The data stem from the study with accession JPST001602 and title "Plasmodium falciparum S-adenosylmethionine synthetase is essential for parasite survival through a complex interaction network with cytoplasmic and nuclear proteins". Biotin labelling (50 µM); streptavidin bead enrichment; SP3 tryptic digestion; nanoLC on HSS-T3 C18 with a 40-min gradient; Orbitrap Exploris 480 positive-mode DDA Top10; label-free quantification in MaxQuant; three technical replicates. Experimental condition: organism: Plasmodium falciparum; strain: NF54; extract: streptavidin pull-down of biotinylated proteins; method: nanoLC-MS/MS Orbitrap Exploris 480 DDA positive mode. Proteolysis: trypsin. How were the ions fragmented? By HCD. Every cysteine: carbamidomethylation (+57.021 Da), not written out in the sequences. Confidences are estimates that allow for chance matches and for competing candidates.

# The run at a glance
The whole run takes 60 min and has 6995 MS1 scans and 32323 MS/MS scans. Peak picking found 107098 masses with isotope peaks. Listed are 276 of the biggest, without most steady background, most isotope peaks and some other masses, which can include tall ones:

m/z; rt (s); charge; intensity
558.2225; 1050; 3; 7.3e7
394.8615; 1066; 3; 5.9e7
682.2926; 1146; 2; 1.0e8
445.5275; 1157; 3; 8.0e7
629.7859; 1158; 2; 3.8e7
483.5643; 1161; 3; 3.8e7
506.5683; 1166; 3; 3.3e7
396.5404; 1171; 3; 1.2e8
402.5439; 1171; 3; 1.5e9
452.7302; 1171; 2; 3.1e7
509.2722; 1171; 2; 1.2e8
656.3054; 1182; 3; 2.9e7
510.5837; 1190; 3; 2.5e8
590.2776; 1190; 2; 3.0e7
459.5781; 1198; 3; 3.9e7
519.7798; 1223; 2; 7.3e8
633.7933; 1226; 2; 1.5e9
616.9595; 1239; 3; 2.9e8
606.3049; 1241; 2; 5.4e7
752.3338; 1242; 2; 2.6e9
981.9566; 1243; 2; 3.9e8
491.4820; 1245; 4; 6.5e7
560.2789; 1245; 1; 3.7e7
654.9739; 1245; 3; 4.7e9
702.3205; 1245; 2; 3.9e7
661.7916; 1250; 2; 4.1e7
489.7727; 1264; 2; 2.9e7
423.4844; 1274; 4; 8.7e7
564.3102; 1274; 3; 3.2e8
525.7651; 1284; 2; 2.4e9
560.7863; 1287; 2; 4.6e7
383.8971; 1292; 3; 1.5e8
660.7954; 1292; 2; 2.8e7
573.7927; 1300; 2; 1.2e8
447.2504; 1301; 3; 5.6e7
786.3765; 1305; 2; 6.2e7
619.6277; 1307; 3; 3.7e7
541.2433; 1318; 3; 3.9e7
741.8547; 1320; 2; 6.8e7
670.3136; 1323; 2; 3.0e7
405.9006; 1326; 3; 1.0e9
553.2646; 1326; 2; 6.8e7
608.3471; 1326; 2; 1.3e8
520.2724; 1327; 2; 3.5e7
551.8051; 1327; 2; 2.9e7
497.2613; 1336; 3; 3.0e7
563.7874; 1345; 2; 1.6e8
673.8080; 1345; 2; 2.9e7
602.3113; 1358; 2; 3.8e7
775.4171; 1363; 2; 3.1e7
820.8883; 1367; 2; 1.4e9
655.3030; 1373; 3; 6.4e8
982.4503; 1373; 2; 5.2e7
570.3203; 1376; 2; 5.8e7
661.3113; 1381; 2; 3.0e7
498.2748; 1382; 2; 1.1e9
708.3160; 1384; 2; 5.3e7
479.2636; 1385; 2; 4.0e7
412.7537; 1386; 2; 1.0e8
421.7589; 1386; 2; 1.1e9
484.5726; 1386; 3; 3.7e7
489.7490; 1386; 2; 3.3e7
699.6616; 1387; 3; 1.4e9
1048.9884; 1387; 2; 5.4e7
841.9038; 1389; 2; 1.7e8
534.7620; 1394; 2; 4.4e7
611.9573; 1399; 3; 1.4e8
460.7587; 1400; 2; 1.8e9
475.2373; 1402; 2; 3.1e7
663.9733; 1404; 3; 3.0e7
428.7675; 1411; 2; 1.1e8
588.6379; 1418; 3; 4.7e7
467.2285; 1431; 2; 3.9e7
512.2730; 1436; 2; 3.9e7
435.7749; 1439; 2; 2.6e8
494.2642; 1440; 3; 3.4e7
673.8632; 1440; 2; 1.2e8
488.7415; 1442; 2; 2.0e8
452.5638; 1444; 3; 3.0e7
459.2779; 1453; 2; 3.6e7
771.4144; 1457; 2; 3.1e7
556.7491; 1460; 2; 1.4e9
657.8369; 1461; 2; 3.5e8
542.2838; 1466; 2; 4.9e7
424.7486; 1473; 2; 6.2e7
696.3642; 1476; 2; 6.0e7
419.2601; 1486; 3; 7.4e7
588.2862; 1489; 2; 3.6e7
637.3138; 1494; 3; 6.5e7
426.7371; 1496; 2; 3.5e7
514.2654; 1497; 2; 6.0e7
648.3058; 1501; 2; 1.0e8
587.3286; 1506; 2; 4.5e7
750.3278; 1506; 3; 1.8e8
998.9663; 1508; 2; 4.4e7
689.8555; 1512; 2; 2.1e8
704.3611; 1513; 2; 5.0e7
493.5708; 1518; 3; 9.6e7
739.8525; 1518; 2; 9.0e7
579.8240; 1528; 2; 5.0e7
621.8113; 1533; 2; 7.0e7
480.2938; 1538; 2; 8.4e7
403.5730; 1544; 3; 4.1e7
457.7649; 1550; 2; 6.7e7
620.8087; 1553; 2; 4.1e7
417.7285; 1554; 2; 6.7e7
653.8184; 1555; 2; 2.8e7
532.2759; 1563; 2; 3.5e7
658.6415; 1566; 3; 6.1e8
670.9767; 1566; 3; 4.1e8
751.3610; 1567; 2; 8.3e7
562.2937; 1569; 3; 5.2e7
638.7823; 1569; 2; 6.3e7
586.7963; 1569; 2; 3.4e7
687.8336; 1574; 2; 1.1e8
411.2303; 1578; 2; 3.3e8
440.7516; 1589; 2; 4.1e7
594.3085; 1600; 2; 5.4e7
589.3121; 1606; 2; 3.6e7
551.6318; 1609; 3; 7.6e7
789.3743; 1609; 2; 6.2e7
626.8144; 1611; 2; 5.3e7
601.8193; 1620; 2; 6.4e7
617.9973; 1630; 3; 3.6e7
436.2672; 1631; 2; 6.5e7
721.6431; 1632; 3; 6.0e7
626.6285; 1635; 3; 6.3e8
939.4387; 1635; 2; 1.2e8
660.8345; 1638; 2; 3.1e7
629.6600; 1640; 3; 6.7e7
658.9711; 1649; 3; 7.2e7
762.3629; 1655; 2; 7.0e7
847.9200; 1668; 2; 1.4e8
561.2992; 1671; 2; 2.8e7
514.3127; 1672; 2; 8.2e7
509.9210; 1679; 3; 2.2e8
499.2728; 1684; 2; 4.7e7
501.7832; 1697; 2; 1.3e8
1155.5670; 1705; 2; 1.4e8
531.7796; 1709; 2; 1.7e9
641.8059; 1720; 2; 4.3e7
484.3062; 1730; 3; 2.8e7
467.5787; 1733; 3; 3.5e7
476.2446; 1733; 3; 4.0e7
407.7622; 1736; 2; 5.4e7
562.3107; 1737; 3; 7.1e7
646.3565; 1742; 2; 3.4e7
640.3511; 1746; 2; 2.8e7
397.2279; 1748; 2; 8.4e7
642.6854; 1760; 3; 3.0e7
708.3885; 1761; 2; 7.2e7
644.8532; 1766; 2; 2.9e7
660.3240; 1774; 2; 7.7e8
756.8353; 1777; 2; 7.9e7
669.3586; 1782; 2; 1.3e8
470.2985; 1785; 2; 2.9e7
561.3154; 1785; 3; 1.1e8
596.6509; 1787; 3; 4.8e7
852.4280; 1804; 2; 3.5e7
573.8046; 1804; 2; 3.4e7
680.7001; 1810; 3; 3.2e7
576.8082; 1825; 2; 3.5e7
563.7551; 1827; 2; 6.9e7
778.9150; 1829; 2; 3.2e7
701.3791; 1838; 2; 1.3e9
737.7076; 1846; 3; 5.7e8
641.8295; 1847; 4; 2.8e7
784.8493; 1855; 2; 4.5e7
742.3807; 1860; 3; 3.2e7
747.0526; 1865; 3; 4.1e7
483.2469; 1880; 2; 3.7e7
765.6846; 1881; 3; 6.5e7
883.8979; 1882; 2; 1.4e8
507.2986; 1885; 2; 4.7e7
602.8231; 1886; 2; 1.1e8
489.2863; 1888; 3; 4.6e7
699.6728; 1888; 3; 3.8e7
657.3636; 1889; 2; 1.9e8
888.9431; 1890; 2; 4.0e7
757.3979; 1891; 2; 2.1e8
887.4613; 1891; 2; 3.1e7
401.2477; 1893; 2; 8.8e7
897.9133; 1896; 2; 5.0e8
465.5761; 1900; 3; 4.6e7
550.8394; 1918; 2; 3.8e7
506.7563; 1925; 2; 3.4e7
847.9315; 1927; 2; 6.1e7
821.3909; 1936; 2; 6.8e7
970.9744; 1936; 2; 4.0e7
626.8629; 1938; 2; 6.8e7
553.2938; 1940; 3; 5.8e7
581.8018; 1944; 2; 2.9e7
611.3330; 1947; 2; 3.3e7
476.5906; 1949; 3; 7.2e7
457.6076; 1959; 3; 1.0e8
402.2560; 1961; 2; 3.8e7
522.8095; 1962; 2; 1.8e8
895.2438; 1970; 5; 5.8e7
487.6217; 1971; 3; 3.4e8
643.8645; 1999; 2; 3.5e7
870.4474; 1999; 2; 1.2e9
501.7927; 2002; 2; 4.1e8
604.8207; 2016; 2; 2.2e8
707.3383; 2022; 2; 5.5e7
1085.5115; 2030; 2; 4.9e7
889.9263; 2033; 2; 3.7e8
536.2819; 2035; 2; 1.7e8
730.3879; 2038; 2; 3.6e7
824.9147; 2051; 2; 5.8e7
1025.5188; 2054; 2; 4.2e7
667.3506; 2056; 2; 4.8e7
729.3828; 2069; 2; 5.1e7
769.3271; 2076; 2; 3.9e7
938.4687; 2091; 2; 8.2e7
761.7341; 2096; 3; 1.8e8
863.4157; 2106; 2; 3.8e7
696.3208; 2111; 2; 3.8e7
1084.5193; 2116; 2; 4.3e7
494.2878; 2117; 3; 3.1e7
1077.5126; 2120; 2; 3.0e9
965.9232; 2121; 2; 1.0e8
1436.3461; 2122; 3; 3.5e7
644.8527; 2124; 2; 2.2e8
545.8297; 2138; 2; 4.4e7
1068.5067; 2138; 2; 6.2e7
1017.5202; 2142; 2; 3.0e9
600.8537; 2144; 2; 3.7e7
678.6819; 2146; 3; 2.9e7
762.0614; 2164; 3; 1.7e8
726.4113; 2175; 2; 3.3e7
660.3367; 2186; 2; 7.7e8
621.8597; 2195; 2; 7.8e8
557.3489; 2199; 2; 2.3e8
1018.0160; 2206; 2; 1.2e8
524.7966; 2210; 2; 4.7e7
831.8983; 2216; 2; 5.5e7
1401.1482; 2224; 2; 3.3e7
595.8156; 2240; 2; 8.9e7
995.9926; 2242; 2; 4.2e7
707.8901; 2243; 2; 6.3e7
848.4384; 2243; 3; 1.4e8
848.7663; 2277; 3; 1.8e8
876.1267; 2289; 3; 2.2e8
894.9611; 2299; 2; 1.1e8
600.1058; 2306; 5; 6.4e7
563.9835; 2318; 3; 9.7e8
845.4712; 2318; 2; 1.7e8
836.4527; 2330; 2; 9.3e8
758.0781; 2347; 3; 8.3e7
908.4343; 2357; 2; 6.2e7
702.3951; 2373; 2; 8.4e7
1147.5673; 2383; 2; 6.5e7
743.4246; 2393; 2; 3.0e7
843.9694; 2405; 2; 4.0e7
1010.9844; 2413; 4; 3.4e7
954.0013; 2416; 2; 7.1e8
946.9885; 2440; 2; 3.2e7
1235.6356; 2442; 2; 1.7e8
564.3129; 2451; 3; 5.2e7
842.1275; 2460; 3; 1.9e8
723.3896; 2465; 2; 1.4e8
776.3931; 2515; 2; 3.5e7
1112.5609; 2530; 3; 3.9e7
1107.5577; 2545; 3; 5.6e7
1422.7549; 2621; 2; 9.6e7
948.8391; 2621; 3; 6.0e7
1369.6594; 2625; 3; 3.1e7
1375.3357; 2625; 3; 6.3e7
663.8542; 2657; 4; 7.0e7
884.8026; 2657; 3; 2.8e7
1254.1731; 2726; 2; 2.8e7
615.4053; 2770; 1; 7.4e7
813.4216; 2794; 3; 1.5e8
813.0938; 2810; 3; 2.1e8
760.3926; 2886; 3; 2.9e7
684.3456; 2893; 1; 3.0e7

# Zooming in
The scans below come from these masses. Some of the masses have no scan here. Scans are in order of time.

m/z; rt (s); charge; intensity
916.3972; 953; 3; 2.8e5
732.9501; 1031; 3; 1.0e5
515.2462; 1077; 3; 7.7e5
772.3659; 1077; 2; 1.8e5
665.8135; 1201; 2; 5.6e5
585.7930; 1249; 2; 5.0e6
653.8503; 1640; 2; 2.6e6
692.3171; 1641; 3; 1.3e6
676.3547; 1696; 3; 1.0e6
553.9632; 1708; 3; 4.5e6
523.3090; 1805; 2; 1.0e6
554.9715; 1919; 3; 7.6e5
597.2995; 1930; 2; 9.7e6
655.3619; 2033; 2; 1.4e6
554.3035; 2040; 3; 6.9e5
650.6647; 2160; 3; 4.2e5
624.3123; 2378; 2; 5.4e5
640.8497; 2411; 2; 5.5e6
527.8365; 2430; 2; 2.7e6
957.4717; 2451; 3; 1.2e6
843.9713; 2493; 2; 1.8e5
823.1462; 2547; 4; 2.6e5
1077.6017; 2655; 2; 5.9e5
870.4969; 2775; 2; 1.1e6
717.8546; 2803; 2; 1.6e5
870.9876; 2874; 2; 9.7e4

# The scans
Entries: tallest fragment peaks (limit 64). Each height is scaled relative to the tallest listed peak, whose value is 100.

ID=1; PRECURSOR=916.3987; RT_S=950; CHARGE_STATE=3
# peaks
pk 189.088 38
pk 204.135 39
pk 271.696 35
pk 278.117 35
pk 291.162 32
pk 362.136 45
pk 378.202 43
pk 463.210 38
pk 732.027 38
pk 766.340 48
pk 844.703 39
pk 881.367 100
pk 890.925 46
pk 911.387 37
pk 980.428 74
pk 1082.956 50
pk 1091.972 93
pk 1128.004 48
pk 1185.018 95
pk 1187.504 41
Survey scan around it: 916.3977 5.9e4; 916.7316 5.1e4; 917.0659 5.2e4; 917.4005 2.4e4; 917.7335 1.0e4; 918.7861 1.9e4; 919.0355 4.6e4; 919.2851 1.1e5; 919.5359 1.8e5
Fragment assignments:
204.135  y2 +GK
291.162  y3 +S
378.202  y4 +S
766.340  y7 +ECV
881.367  y8 +D
980.428  y9 +V
1091.972  y21++
1082.956  y21-H2O++
362.136  b3-H2O
189.088  a2
Plausible peptides:
1. DTYNASSNDGKDEAGNKVDECVSSGK | fairly high, 90%

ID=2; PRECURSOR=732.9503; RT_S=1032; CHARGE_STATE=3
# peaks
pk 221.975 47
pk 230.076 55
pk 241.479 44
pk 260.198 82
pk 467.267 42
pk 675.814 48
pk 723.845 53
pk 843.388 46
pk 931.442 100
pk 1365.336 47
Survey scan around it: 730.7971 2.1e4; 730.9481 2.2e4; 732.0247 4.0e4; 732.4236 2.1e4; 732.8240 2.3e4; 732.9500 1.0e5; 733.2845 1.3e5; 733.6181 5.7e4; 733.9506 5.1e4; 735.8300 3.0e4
Fragment assignments:
260.198  y2 +IK
230.076  b2 +ND
Plausible peptides:
1. NDCNDNNSCNTDFHNDIK | low, 55%

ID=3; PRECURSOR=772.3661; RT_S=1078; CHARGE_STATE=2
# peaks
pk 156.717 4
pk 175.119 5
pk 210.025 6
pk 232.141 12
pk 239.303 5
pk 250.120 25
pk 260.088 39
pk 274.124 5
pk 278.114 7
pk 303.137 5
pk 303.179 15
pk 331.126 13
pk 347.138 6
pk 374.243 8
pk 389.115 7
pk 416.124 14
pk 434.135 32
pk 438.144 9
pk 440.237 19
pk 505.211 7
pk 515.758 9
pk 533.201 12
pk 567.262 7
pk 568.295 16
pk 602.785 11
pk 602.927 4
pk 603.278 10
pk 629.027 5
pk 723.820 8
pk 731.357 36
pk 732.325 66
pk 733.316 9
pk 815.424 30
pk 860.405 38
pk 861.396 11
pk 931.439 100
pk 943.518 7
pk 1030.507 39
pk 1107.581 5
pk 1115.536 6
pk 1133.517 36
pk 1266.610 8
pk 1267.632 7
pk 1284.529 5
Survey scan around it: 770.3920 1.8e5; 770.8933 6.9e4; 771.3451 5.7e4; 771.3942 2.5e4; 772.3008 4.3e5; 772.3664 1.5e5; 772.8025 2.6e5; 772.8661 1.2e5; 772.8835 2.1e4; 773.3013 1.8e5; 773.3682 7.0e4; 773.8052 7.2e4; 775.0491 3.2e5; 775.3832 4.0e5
Fragment assignments:
374.243  y3 +NIK
815.424  y7
943.518  y8 +K
1266.610  y10 +CY
278.114  b2 +NY
438.144  b3 +C
1284.529  b10
250.120  a2
Plausible peptides:
1. NYCYKPNTENIK | fairly high, 90%

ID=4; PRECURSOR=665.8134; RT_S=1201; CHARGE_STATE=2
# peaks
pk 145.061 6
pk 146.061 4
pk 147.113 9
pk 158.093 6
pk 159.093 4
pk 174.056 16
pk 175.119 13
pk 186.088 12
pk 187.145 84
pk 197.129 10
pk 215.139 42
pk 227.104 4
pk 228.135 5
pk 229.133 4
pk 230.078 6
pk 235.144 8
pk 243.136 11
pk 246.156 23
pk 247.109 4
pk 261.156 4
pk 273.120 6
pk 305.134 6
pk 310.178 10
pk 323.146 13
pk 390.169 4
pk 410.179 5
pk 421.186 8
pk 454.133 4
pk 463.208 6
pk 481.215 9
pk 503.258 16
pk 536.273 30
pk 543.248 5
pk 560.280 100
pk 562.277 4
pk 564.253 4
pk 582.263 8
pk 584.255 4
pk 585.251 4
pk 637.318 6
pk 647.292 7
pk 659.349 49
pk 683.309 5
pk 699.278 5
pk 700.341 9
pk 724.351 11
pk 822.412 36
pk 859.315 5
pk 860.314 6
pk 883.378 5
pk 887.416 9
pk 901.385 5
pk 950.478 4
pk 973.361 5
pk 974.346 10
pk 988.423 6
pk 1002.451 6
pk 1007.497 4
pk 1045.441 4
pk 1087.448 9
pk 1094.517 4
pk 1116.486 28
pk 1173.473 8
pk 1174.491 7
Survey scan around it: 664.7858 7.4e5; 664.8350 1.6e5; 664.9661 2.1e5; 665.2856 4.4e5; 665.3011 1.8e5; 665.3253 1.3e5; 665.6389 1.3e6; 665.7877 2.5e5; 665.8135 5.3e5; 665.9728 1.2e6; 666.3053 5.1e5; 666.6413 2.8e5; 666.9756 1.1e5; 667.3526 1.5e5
Fragment assignments:
147.113  y1 +K
310.178  y2 +Y
536.273  y4 +PE
637.318  y5 +T
724.351  y6 +S
887.416  y7 +Y
1002.451  y8 +D
1116.486  y9 +N
215.139  b2 +TI
197.129  b2-H2O
187.145  a2
390.169  int. PEY
Plausible peptides:
1. TINDYSTPEYK | high, 99%

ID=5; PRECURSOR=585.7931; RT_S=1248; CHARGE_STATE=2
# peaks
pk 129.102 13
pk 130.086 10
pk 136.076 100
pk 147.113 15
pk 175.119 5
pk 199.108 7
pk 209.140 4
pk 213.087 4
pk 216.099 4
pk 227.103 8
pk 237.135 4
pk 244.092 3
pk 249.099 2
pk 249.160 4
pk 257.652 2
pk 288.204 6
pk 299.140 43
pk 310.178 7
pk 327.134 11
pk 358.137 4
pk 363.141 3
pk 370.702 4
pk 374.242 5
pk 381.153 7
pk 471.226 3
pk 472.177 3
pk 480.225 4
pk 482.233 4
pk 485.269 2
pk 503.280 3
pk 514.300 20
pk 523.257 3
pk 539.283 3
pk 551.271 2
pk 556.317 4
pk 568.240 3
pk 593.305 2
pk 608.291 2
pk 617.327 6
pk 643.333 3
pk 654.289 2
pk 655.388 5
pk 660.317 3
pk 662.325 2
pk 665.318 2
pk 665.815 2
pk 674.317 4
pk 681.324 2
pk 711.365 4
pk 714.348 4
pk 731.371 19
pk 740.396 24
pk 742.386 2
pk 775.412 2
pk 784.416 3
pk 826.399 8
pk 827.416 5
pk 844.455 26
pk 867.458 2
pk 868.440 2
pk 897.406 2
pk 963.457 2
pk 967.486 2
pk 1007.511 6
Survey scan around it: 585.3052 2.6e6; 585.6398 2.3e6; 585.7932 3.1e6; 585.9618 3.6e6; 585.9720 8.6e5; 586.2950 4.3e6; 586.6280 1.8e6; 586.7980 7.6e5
Fragment assignments:
147.113  y1 +K
374.242  y3 +NI
503.280  y4 +E
617.327  y5 +N
731.371  y6 +N
844.455  y7 +I
1007.511  y8 +Y
327.134  b2 +YY
129.102  y1-H2O
130.086  y1-NH3
485.269  y4-H2O
714.348  y6-NH3
299.140  a2
358.137  int. NNE
472.177  int. NNEN
136.076  Imm-Y
Plausible peptides:
1. YYINNENIK | high, 99%
Probably mixed in: NEHVISLHDTSNVYK, charge 3, m/z 585.96; its peaks: b2 244.092, y2 310.178, b3 381.153, b4 480.225, b5 593.305, y6 711.365, y7 826.399, y8 963.457

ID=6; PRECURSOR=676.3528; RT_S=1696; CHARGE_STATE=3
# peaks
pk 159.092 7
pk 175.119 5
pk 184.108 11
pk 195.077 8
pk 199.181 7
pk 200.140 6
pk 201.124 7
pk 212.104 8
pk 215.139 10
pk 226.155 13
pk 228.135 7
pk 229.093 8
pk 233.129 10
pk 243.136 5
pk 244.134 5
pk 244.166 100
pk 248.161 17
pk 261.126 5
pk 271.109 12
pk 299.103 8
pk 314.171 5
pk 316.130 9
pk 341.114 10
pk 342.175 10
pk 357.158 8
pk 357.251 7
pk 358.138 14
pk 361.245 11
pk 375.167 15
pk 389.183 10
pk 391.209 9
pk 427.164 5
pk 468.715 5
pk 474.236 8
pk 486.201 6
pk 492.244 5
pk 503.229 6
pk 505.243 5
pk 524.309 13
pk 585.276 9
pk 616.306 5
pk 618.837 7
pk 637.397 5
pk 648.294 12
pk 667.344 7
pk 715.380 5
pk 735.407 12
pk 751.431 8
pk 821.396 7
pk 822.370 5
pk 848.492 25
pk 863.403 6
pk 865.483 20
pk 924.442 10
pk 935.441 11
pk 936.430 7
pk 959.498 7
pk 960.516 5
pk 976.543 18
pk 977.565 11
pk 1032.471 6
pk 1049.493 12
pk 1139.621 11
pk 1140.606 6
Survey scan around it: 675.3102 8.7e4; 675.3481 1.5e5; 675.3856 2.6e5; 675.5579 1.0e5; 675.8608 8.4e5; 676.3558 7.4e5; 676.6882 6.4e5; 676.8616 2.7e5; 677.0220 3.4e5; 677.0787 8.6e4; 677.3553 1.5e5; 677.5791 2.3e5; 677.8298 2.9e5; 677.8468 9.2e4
Fragment assignments:
248.161  y2 +TK
361.245  y3 +I
524.309  y4 +Y
637.397  y5 +I
751.431  y6 +N
865.483  y7 +N
821.396  b7
935.441  b8 +N
1049.493  b9 +N
1032.471  b9-NH3
Plausible peptides:
1. IPVHMNENNLNNIYITK | high, 99%
Probably mixed in: NPYQLNYTIPK, charge 2, m/z 675.86; its peaks: b2 212.104, y2 244.166, y3 357.251, b3 375.167, b4 503.229, b5 616.306, y6 735.407, y7 848.492, y8 976.543

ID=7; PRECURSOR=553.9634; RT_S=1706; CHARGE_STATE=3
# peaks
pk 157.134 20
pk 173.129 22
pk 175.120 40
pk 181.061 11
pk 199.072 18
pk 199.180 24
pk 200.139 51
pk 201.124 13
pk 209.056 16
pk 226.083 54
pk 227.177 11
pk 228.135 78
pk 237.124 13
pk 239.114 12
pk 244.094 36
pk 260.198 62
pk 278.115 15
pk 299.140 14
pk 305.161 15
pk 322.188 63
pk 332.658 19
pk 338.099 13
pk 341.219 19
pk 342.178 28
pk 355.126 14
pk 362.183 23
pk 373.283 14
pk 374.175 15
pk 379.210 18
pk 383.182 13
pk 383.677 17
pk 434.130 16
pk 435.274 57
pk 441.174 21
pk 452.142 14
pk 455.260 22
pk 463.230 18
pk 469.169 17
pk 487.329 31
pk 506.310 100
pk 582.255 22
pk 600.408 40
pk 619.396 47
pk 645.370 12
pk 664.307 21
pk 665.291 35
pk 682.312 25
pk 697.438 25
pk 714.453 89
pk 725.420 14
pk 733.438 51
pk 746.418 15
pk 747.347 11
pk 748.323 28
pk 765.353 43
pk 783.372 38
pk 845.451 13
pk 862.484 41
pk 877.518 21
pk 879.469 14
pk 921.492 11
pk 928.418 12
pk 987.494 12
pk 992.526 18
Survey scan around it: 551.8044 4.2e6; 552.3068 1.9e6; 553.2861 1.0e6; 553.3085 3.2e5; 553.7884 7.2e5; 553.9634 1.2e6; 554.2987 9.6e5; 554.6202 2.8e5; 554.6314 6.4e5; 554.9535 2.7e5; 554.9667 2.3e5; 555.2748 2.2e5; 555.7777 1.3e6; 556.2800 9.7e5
Fragment assignments:
260.198  y2 +LK
373.283  y3 +I
487.329  y4 +N
600.408  y5 +L
714.453  y6 +N
877.518  y7 +Y
379.210  b3 +QIH
682.312  b6 +TSD
783.372  b7 +T
697.438  y6-NH3
362.183  b3-NH3
463.230  b4-NH3
664.307  b6-H2O
665.291  b6-NH3
332.658  b6-H2O++
765.353  b7-H2O
383.182  b7-H2O++
383.677  b7-NH3++
928.418  b8-H2O
341.219  int. LNI
342.178  int. NLN
441.174  int. HTSD
455.260  int. NLNI
Plausible peptides:
1. QIHTSDTYNLNILK | high, 99%

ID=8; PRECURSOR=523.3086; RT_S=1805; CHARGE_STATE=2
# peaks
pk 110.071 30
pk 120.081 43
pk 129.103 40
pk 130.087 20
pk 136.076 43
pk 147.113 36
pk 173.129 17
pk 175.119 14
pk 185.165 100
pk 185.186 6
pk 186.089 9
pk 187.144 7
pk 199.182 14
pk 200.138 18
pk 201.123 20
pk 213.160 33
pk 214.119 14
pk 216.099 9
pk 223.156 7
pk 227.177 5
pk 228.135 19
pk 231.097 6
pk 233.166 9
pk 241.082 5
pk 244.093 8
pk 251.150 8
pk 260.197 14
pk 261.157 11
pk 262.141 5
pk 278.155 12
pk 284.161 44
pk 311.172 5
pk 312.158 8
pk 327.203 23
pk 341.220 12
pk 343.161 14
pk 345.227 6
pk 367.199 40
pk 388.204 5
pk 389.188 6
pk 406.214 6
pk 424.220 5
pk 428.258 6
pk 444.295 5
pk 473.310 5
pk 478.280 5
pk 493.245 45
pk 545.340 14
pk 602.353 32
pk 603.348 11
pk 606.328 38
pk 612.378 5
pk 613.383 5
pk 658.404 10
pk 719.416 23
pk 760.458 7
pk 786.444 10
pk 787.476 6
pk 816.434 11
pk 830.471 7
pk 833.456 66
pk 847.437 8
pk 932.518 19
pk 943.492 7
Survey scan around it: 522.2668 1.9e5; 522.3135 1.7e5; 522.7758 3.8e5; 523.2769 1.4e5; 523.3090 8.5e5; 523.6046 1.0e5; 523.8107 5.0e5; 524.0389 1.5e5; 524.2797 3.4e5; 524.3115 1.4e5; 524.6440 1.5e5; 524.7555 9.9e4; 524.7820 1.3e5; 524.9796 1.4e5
Fragment assignments:
147.113  y1 +K
278.155  y2 +M
406.214  y3 +Q
493.245  y4 +S
606.328  y5 +I
719.416  y6 +L
833.456  y7 +N
932.518  y8 +V
213.160  b2 +IV
327.203  b3 +N
129.103  y1-H2O
130.087  y1-NH3
388.204  y3-H2O
389.188  y3-NH3
816.434  y7-NH3
185.165  a2
341.220  int. NLI
Plausible peptides:
1. IVNLISQMK | high, 99%

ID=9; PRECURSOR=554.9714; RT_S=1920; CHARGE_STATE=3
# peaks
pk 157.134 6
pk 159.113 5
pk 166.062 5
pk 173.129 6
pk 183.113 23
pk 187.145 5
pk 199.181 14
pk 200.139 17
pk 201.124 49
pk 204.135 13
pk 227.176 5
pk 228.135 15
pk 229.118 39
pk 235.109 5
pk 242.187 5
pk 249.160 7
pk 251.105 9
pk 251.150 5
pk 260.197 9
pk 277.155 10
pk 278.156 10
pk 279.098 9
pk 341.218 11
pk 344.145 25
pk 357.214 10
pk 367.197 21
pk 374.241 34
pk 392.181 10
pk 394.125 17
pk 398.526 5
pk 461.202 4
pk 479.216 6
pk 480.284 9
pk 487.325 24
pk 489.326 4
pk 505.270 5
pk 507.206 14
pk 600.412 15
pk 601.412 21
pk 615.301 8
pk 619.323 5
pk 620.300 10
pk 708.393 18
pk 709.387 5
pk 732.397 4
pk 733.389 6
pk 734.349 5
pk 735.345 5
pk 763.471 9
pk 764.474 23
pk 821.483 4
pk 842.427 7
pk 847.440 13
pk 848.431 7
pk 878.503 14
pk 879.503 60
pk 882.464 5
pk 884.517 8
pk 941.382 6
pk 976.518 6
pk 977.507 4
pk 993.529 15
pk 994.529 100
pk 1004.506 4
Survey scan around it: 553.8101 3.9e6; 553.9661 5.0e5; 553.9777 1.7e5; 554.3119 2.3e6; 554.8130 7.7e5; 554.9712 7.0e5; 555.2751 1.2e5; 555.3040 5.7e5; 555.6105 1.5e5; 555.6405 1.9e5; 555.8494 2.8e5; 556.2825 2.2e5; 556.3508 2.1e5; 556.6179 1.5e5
Fragment assignments:
204.135  y2 +GK
367.197  y3 +Y
480.284  y4 +I
708.393  y6 +DI
821.483  y7 +I
242.187  b2 +IK
615.301  b5 +EED
842.427  b7 +LN
Plausible peptides:
1. IKEEDLNIDIIYGK | fairly high, 90%
Probably mixed in: IDDYLINLK, charge 2, m/z 553.81; its peaks: b2 229.118, y2 260.197, b3 344.145, y3 374.241, y4 487.325, y5 600.412, y6 763.471, y7 878.503, y8 993.529

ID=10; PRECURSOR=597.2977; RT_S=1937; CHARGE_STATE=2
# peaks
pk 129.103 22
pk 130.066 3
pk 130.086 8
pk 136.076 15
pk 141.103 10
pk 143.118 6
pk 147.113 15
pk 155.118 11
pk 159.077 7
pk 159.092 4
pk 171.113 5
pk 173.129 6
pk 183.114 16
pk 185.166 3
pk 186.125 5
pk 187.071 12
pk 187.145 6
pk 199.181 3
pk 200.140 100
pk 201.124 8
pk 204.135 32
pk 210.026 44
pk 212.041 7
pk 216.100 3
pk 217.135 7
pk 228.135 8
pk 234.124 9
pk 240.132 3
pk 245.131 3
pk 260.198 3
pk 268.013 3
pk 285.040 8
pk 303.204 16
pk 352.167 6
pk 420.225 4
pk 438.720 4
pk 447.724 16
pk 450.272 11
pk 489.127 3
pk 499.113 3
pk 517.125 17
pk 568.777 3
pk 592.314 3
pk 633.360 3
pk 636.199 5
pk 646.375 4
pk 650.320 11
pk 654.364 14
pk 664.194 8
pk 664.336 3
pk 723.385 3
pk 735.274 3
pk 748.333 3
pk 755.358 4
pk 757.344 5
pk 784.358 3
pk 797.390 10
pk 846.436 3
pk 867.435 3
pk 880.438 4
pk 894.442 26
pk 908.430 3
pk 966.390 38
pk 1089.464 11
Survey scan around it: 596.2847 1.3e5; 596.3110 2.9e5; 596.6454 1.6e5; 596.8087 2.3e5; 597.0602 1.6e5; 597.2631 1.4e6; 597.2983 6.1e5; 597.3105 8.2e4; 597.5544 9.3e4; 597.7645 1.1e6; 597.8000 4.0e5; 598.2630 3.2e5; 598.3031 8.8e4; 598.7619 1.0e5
Fragment assignments:
147.113  y1 +K
260.198  y2 +L
420.225  y3 +C
650.320  y5 +TE
797.390  y6 +F
894.442  y7 +P
447.724  y7++
187.071  b2 +DA
129.103  y1-H2O
130.086  y1-NH3
438.720  y7-H2O++
159.077  a2
Plausible peptides:
1. DALPFTECLK | high, 99%

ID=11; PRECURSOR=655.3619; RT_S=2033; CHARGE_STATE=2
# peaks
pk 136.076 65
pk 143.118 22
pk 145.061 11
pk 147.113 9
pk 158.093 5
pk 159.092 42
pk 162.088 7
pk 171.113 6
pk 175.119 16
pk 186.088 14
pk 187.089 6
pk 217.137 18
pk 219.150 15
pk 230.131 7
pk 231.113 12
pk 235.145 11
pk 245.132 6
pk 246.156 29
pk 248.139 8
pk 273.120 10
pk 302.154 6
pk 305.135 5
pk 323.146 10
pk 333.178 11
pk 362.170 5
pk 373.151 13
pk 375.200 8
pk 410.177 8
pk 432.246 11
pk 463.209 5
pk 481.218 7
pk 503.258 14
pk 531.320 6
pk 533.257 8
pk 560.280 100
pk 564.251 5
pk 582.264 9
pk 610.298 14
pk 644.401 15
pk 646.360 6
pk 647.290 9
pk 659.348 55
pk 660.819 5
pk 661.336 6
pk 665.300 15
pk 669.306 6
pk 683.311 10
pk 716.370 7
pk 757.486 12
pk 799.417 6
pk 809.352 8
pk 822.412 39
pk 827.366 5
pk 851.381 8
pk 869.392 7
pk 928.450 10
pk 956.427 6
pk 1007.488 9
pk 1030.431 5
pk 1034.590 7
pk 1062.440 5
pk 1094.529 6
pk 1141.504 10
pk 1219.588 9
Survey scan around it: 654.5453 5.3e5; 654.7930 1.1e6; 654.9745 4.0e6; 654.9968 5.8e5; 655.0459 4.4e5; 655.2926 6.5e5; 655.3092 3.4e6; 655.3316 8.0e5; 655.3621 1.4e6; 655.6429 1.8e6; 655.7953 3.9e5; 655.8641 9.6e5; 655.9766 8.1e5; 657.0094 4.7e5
Fragment assignments:
147.113  y1 +K
333.178  y3 +GE
432.246  y4 +V
531.320  y5 +V
644.401  y6 +L
757.486  y7 +I
1034.590  y9 +NY
373.151  b3-NH3
248.139  a2
646.360  precursor-H2O++
136.076  Imm-Y
Plausible peptides:
1. QFNYILVVGEK | high, 99%
Probably mixed in: NAHSATTWSGQYVGGAEAR, charge 3, m/z 654.98; its peaks: y1 175.119, b2 186.088, y2 246.156, b3 323.146, y3 375.200, b4 410.177, b5 481.218, y5 503.258, y6 560.280, b6 582.264, y7 659.348, b7 683.311, y8 822.412, b8 869.392, b9 956.427, y11 1094.529, b11 1141.504

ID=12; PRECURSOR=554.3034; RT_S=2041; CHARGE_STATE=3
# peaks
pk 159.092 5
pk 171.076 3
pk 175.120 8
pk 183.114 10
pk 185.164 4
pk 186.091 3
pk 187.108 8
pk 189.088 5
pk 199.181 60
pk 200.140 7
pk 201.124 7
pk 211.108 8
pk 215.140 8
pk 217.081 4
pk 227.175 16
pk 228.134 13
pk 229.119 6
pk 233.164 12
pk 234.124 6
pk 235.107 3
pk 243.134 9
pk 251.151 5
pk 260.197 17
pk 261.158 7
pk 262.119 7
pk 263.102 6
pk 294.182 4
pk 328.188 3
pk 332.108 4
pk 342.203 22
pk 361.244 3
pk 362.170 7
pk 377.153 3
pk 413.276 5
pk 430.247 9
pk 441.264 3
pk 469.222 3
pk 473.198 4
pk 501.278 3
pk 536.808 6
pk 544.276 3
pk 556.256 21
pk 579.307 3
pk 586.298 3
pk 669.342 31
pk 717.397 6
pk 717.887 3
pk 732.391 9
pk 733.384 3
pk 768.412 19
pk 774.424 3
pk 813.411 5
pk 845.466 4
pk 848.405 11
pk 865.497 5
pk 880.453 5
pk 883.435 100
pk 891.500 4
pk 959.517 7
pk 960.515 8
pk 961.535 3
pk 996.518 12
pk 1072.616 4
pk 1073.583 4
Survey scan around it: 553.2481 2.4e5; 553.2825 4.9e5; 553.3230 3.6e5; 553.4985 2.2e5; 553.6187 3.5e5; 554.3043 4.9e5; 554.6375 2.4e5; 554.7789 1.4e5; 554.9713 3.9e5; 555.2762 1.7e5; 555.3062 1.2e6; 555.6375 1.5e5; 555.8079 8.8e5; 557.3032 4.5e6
Fragment assignments:
260.197  y2 +IK
732.391  y6
845.466  y7 +I
959.517  y8 +N
1072.616  y9 +L
536.808  y9++
717.397  y12++ +FDV
228.134  b2 +LN
211.108  b2-NH3
473.198  b4-NH3
200.140  a2
960.515  y8 isotope
Plausible peptides:
1. LNFDVLNINKDDIK | fairly high, 90%

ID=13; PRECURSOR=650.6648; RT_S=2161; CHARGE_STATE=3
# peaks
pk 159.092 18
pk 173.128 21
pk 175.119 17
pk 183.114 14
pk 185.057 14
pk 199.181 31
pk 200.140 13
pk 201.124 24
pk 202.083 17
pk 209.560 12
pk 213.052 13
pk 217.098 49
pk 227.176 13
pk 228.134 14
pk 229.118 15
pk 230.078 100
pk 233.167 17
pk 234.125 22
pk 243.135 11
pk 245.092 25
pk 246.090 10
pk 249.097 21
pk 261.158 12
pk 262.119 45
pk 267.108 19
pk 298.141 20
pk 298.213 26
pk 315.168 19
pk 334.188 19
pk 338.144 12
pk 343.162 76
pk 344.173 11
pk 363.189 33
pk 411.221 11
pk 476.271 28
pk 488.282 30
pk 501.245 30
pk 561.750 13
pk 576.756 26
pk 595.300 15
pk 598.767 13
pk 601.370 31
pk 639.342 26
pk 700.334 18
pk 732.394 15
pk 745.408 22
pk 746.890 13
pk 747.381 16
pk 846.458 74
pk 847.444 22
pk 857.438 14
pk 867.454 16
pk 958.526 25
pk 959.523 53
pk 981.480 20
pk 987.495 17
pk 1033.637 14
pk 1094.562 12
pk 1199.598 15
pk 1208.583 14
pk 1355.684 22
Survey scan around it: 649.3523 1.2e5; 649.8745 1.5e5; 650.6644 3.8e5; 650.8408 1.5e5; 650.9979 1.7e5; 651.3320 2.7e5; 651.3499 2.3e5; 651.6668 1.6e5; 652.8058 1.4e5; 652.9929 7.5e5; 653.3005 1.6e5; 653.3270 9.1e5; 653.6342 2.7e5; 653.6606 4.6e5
Fragment assignments:
363.189  y3 +SEK
476.271  y4 +L
639.342  y5 +Y
867.454  y7 +DL
981.480  y8 +N
1094.562  y9 +I
1355.684  y11 +FN
746.890  y12++ +H
262.119  b2 +FN
595.300  b5 +PVH
245.092  b2-NH3
234.125  a2
Plausible peptides:
1. FNPVHFNINDLYLSEK | high, 99%

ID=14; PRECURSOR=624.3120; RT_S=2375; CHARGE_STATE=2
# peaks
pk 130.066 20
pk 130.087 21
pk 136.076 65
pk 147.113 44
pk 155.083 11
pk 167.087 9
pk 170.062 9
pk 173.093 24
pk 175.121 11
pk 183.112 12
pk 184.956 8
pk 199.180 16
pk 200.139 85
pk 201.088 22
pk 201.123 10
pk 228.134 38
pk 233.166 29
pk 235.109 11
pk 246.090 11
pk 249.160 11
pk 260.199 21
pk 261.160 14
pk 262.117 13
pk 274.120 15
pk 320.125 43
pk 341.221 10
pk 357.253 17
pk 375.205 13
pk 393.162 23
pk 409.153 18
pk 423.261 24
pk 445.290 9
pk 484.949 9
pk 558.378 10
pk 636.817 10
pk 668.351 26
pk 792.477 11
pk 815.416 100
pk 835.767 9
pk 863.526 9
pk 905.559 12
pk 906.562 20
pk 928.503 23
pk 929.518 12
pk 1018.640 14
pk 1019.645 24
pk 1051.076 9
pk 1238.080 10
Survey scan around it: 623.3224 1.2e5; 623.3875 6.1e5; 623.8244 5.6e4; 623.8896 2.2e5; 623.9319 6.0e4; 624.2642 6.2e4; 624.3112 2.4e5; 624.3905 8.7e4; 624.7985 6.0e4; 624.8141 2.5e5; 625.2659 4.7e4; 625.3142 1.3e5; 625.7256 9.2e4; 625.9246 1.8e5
Fragment assignments:
147.113  y1 +K
260.199  y2 +L
423.261  y3 +Y
668.351  y5 +NM
815.416  y6 +F
928.503  y7 +L
320.125  b3 +GDF
130.087  y1-NH3
375.205  int. LFN
393.162  int. FNM
136.076  Imm-Y
Plausible peptides:
1. GDFLFNMYLK | high, 99%

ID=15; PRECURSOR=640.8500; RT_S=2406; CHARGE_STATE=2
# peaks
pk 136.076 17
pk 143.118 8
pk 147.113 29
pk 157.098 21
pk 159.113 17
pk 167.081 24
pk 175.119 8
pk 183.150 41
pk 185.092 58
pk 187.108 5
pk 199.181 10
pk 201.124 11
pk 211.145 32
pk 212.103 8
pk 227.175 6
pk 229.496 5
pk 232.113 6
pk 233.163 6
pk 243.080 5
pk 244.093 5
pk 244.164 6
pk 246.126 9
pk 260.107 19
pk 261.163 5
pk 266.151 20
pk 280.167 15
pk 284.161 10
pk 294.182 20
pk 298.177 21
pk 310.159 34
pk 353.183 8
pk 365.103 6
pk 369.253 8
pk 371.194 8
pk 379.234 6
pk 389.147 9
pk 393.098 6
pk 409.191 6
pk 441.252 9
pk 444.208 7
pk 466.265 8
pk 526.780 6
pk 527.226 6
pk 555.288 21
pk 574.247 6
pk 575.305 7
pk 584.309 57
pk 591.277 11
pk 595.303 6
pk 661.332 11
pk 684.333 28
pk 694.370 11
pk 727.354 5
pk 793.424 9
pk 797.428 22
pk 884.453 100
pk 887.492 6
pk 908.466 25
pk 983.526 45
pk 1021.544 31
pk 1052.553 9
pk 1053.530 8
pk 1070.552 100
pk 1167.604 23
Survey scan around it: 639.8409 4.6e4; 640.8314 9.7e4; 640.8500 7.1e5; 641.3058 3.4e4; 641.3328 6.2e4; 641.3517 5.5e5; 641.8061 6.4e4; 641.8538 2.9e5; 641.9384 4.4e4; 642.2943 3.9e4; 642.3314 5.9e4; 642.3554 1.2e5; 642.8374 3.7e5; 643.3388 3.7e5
Fragment assignments:
147.113  y1 +K
294.182  y2 +F
441.252  y3 +F
555.288  y4 +N
684.333  y5 +E
797.428  y6 +L
884.453  y7 +S
983.526  y8 +V
1070.552  y9 +S
1167.604  y10 +P
584.309  y10++
211.145  b2 +LP
298.177  b3 +S
1052.553  y9-H2O
1053.530  y9-NH3
526.780  y9-H2O++
575.305  y10-H2O++
280.167  b3-H2O
379.234  b4-H2O
466.265  b5-H2O
183.150  a2
157.098  int. PS-CO
159.113  int. SV-CO
167.081  int. PS-H2O
185.092  int. PS
187.108  int. SV
201.124  int. SL
244.093  int. EN
266.151  int. PSV-H2O
284.161  int. PSV
371.194  int. PSVS
409.191  int. NFF
444.208  int. SLEN
Plausible peptides:
1. LPSVSLENFFK | high, 99%

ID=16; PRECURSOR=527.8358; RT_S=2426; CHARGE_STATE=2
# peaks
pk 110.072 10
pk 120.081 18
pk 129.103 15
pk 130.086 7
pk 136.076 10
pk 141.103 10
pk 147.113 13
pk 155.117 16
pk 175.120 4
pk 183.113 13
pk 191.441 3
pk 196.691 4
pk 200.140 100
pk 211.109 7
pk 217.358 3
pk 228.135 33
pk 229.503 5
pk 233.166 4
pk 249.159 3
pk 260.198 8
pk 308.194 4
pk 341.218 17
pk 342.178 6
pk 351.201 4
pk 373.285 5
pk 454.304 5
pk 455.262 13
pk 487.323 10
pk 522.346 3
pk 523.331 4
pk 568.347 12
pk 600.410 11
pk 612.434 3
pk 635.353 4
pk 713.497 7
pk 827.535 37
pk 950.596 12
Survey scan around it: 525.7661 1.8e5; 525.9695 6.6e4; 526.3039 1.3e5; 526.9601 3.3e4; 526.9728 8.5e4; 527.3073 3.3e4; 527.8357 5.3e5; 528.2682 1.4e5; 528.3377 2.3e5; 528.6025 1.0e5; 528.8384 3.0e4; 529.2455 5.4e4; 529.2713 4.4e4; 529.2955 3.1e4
Fragment assignments:
147.113  y1 +K
260.198  y2 +L
373.285  y3 +I
487.323  y4 +N
600.410  y5 +L
713.497  y6 +I
827.535  y7 +N
228.135  b2 +NI
342.178  b3 +N
455.262  b4 +I
568.347  b5 +L
129.103  y1-H2O
130.086  y1-NH3
211.109  b2-NH3
200.140  a2
341.218  int. INI
454.304  int. INIL
Plausible peptides:
1. NINILNILK | high, 98%

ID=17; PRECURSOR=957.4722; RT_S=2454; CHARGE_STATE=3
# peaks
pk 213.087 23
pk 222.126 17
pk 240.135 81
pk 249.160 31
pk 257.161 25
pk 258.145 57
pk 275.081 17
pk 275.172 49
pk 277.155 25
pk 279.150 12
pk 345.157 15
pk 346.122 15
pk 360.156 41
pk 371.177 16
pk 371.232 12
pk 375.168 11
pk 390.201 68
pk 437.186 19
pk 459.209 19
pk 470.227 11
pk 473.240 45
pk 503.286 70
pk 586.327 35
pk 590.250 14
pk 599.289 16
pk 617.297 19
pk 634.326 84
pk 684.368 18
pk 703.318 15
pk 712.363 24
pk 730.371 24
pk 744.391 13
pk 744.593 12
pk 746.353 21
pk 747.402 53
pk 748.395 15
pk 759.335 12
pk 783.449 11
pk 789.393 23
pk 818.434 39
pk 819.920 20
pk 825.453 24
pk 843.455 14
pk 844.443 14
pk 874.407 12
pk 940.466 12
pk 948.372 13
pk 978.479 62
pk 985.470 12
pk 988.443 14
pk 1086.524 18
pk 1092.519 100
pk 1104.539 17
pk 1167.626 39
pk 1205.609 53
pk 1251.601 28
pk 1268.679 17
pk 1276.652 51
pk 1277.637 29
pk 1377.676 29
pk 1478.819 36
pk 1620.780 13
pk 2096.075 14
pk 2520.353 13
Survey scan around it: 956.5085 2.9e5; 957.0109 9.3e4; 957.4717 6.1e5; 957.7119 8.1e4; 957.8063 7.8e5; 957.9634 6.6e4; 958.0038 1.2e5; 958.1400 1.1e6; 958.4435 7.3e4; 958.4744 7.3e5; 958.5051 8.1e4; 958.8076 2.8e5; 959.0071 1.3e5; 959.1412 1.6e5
Fragment assignments:
275.172  y2 +QK
390.201  y3 +D
503.286  y4 +L
634.326  y5 +M
747.402  y6 +L
818.434  y7 +A
978.479  y8 +C
1092.519  y9 +N
1205.609  y10 +L
1276.652  y11 +A
1377.676  y12 +T
258.145  b2 +EK
470.227  b4 +PD
617.297  b5 +F
730.371  b6 +I
843.455  b7 +L
1104.539  b9 +CT
1251.601  b10 +F
257.161  y2-H2O
240.135  b2-H2O
599.289  b5-H2O
712.363  b6-H2O
825.453  b7-H2O
985.470  b8-H2O
1086.524  b9-H2O
213.087  int. PD
275.081  int. NC
345.157  int. CAL
360.156  int. PDF
375.168  int. LCT
473.240  int. PDFI
586.327  int. PDFIL
746.353  int. PDFILC
Plausible peptides:
1. EKPDFILCTFGGQTALNCALMLDQK | high, 99%

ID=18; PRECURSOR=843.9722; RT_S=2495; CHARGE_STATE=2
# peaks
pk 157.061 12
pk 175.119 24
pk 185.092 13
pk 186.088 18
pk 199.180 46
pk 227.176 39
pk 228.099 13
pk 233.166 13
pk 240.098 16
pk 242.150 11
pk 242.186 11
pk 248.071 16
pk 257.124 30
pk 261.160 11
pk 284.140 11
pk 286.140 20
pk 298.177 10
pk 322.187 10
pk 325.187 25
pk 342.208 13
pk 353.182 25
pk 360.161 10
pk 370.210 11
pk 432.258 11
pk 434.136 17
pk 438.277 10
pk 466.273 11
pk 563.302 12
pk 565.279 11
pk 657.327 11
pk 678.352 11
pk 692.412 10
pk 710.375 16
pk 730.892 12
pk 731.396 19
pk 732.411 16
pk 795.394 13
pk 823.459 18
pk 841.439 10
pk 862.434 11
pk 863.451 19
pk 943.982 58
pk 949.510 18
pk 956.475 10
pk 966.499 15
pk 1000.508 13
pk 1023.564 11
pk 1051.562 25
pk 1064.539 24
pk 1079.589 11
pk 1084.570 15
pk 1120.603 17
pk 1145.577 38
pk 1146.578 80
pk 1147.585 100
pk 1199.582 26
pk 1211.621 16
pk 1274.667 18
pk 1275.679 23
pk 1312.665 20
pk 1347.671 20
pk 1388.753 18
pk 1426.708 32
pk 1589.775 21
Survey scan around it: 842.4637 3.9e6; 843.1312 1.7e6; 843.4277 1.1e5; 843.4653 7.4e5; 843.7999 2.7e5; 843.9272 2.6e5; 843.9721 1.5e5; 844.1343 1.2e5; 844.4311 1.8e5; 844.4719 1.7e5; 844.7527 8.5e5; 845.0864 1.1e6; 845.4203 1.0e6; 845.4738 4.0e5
Fragment assignments: none made
Plausible peptides: not identified
Part of the spectrum fits: SCADVIPSIYNIDKDQFMFLR, charge 3, m/z 844.75; its peaks: y1 175.119, b2 248.071, b4 434.136, y6 841.439, y9 1199.582, y10 1312.665, y11 1426.708, y12 1589.775

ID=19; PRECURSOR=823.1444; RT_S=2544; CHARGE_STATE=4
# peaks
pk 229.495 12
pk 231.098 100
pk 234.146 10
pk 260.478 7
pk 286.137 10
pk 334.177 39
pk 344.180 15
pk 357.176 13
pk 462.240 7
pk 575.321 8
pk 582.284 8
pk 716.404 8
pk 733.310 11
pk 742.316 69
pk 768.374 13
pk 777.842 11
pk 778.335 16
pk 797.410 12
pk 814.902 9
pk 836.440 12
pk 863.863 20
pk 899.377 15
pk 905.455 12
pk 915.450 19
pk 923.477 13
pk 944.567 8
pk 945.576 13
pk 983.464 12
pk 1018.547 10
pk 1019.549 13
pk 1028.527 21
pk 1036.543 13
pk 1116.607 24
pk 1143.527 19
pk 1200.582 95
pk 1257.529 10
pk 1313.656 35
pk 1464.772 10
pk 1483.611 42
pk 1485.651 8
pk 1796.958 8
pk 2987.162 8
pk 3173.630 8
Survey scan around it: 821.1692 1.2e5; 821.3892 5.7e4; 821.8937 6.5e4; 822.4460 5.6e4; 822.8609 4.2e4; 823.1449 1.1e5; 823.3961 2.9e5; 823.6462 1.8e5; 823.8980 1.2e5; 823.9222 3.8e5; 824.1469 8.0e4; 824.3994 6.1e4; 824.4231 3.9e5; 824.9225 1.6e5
Fragment assignments:
234.146  y2 +SK
582.284  y5 +NSF
797.410  y7 +SK
1257.529  y11
1483.611  y13 +PE
742.316  y13++
777.842  y14++ +A
863.863  y16++ +GD
899.377  y17++ +A
231.098  b2 +TE
344.180  b3 +I
733.310  y13-H2O++
357.176  int. IAGD
Plausible peptides:
1. TEIPNFNHLLSIIAGDAPEDDDDSKNSFSK | fairly high, 90%
Probably mixed in: YGLIGDIFSYEELK, charge 2, m/z 823.92; its peaks: b3 334.177, y7 915.450, y8 1028.527, y10 1200.582

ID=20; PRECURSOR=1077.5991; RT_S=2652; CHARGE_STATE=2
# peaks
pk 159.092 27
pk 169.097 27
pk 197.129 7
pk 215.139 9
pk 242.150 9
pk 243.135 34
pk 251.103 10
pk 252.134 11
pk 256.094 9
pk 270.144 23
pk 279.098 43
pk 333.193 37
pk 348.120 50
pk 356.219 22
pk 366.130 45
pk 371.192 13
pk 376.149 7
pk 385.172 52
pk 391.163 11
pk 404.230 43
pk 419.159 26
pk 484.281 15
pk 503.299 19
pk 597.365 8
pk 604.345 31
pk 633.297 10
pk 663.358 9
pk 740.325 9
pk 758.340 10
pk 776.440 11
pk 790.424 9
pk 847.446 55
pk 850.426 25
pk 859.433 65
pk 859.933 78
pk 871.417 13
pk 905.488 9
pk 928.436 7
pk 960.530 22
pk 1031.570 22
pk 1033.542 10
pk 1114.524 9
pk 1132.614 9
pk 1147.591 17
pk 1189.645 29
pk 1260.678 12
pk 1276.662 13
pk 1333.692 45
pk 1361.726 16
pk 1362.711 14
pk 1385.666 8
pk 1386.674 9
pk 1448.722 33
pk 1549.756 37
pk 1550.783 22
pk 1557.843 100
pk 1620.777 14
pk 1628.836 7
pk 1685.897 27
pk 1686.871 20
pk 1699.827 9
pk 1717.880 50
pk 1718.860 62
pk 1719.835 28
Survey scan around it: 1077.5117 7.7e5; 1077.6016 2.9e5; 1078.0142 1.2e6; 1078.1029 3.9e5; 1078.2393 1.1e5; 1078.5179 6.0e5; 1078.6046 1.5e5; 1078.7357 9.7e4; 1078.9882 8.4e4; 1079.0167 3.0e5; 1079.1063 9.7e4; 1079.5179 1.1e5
Fragment assignments:
663.358  y5
776.440  y6 +I
905.488  y7 +E
1033.542  y8 +Q
1147.591  y9 +N
1260.678  y10 +L
1361.726  y11 +T
1557.843  y13 +PV
1685.897  y15 +GA
243.135  b2 +LE
356.219  b3 +L
597.365  b6 +LGA
215.139  a2
Plausible peptides:
1. LELLGAPVTLNQEIFNNIR | high, 99%
Probably mixed in: YDSAPATDGSGTALGWTVAWK, charge 2, m/z 1077.51; its peaks: b2 279.098, y2 333.193, b3 366.130, y3 404.230, y4 503.299, y5 604.345, y6 790.424, y7 847.446, y8 960.530, y9 1031.570, y10 1132.614, y11 1189.645, y13 1333.692, y14 1448.722

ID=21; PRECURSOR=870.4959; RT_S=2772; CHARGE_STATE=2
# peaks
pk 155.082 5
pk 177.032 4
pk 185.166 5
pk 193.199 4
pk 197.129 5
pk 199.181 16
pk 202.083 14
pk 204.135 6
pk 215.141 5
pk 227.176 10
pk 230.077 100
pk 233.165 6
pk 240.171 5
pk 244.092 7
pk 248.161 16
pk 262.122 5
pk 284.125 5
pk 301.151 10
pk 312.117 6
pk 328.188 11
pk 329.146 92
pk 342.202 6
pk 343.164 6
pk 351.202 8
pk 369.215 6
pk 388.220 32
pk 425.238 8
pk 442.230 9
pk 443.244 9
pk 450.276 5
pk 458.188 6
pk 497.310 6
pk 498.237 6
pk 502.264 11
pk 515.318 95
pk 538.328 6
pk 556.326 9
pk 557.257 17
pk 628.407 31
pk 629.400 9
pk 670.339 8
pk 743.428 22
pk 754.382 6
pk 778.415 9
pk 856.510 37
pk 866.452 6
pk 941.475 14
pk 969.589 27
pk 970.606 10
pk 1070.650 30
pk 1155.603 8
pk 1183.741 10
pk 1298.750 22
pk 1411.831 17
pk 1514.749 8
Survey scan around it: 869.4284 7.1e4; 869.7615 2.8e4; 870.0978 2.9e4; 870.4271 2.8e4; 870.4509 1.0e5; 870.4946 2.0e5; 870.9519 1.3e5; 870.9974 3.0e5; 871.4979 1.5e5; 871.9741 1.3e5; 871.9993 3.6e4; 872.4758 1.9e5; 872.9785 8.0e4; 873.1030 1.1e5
Fragment assignments:
248.161  y2 +TK
515.318  y5 +PGL
628.407  y6 +L
743.428  y7 +D
856.510  y8 +I
969.589  y9 +L
1070.650  y10 +T
1183.741  y11 +L
1298.750  y12 +D
1411.831  y13 +L
230.077  b2 +ND
329.146  b3 +V
442.230  b4 +L
557.257  b5 +D
670.339  b6 +L
497.310  y5-H2O
312.117  b3-NH3
866.452  b8-H2O
202.083  a2
301.151  a3
155.082  int. PG
197.129  int. LT-H2O
215.141  int. LT
328.188  int. DVL
369.215  int. PGLT
Plausible peptides:
1. NDVLDLTLIDLPGLTK | high, 99%
Probably mixed in: LLDNETLYYLNPSGK, charge 2, m/z 870.45; its peaks: y2 204.135, b2 227.176, b3 342.202, y4 388.220, y5 502.264, y7 778.415, y8 941.475, y10 1155.603

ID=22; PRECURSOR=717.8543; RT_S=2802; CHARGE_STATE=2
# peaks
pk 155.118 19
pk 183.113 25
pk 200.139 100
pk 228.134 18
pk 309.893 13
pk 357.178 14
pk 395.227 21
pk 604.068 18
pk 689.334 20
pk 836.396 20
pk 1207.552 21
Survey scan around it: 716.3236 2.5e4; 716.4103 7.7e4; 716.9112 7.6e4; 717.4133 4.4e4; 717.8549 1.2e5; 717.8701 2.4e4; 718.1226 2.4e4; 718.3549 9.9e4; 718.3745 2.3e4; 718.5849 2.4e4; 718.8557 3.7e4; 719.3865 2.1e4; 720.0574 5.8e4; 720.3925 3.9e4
Fragment assignments:
395.227  y3 +FTK
689.334  y5 +YM
836.396  y6 +F
1207.552  y9 +EEL
228.134  b2 +NL
357.178  b3 +E
200.139  a2
Plausible peptides:
1. NLEELFYMFTK | high, 99%

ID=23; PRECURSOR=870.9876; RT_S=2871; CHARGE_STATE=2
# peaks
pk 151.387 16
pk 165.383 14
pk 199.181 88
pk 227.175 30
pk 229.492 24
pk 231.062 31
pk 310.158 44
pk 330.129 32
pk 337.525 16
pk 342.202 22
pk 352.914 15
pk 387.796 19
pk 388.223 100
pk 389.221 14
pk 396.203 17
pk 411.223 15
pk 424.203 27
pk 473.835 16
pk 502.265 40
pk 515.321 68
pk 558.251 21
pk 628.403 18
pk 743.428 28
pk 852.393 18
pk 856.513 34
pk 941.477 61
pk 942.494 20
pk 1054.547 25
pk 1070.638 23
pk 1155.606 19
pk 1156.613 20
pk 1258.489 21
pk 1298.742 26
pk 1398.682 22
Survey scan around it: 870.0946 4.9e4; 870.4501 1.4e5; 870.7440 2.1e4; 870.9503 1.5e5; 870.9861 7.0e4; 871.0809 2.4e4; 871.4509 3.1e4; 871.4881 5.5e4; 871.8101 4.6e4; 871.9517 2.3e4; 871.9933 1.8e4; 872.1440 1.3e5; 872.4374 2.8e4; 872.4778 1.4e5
Relative to scan 21, this peptide measures about 0.98 Da heavier. Recurring here: scan 21's y5, y6, y7, y8, y10 and y12. Moved by the same mass: that scan's b2 to 231.062, b3 to 330.129, b5 to 558.251.
Fragment assignments:
515.321  y5
628.403  y6 +L
743.428  y7 +D
856.513  y8 +I
1070.638  y10 +TL
1298.742  y12 +DL
231.062  b2 +N[Deamidated]D
330.129  b3 +V
558.251  b5 +LD
342.202  int. LDL
Plausible peptides:
1. N[Deamidated]DVLDLTLIDLPGLTK | fairly high, 95%

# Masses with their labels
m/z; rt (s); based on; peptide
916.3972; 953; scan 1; DTYNASSNDGKDEAGNKVDECVSSGK
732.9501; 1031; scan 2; NDCNDNNSCNTDFHNDIK (uncertain)
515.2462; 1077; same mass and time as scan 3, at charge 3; NYCYKPNTENIK
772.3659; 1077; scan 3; NYCYKPNTENIK
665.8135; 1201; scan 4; TINDYSTPEYK
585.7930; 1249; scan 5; YYINNENIK
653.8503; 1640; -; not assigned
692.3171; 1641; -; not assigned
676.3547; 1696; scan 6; IPVHMNENNLNNIYITK
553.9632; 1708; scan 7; QIHTSDTYNLNILK
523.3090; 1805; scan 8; IVNLISQMK
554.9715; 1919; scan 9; IKEEDLNIDIIYGK
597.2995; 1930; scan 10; DALPFTECLK
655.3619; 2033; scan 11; QFNYILVVGEK
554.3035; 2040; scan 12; LNFDVLNINKDDIK
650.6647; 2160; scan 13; FNPVHFNINDLYLSEK
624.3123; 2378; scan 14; GDFLFNMYLK
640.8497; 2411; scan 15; LPSVSLENFFK
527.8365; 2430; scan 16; NINILNILK
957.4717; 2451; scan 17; EKPDFILCTFGGQTALNCALMLDQK
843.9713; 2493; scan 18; not assigned
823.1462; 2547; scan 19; TEIPNFNHLLSIIAGDAPEDDDDSKNSFSK
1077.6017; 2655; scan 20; LELLGAPVTLNQEIFNNIR
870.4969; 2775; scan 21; NDVLDLTLIDLPGLTK
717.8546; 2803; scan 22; NLEELFYMFTK
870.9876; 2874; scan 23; N[Deamidated]DVLDLTLIDLPGLTK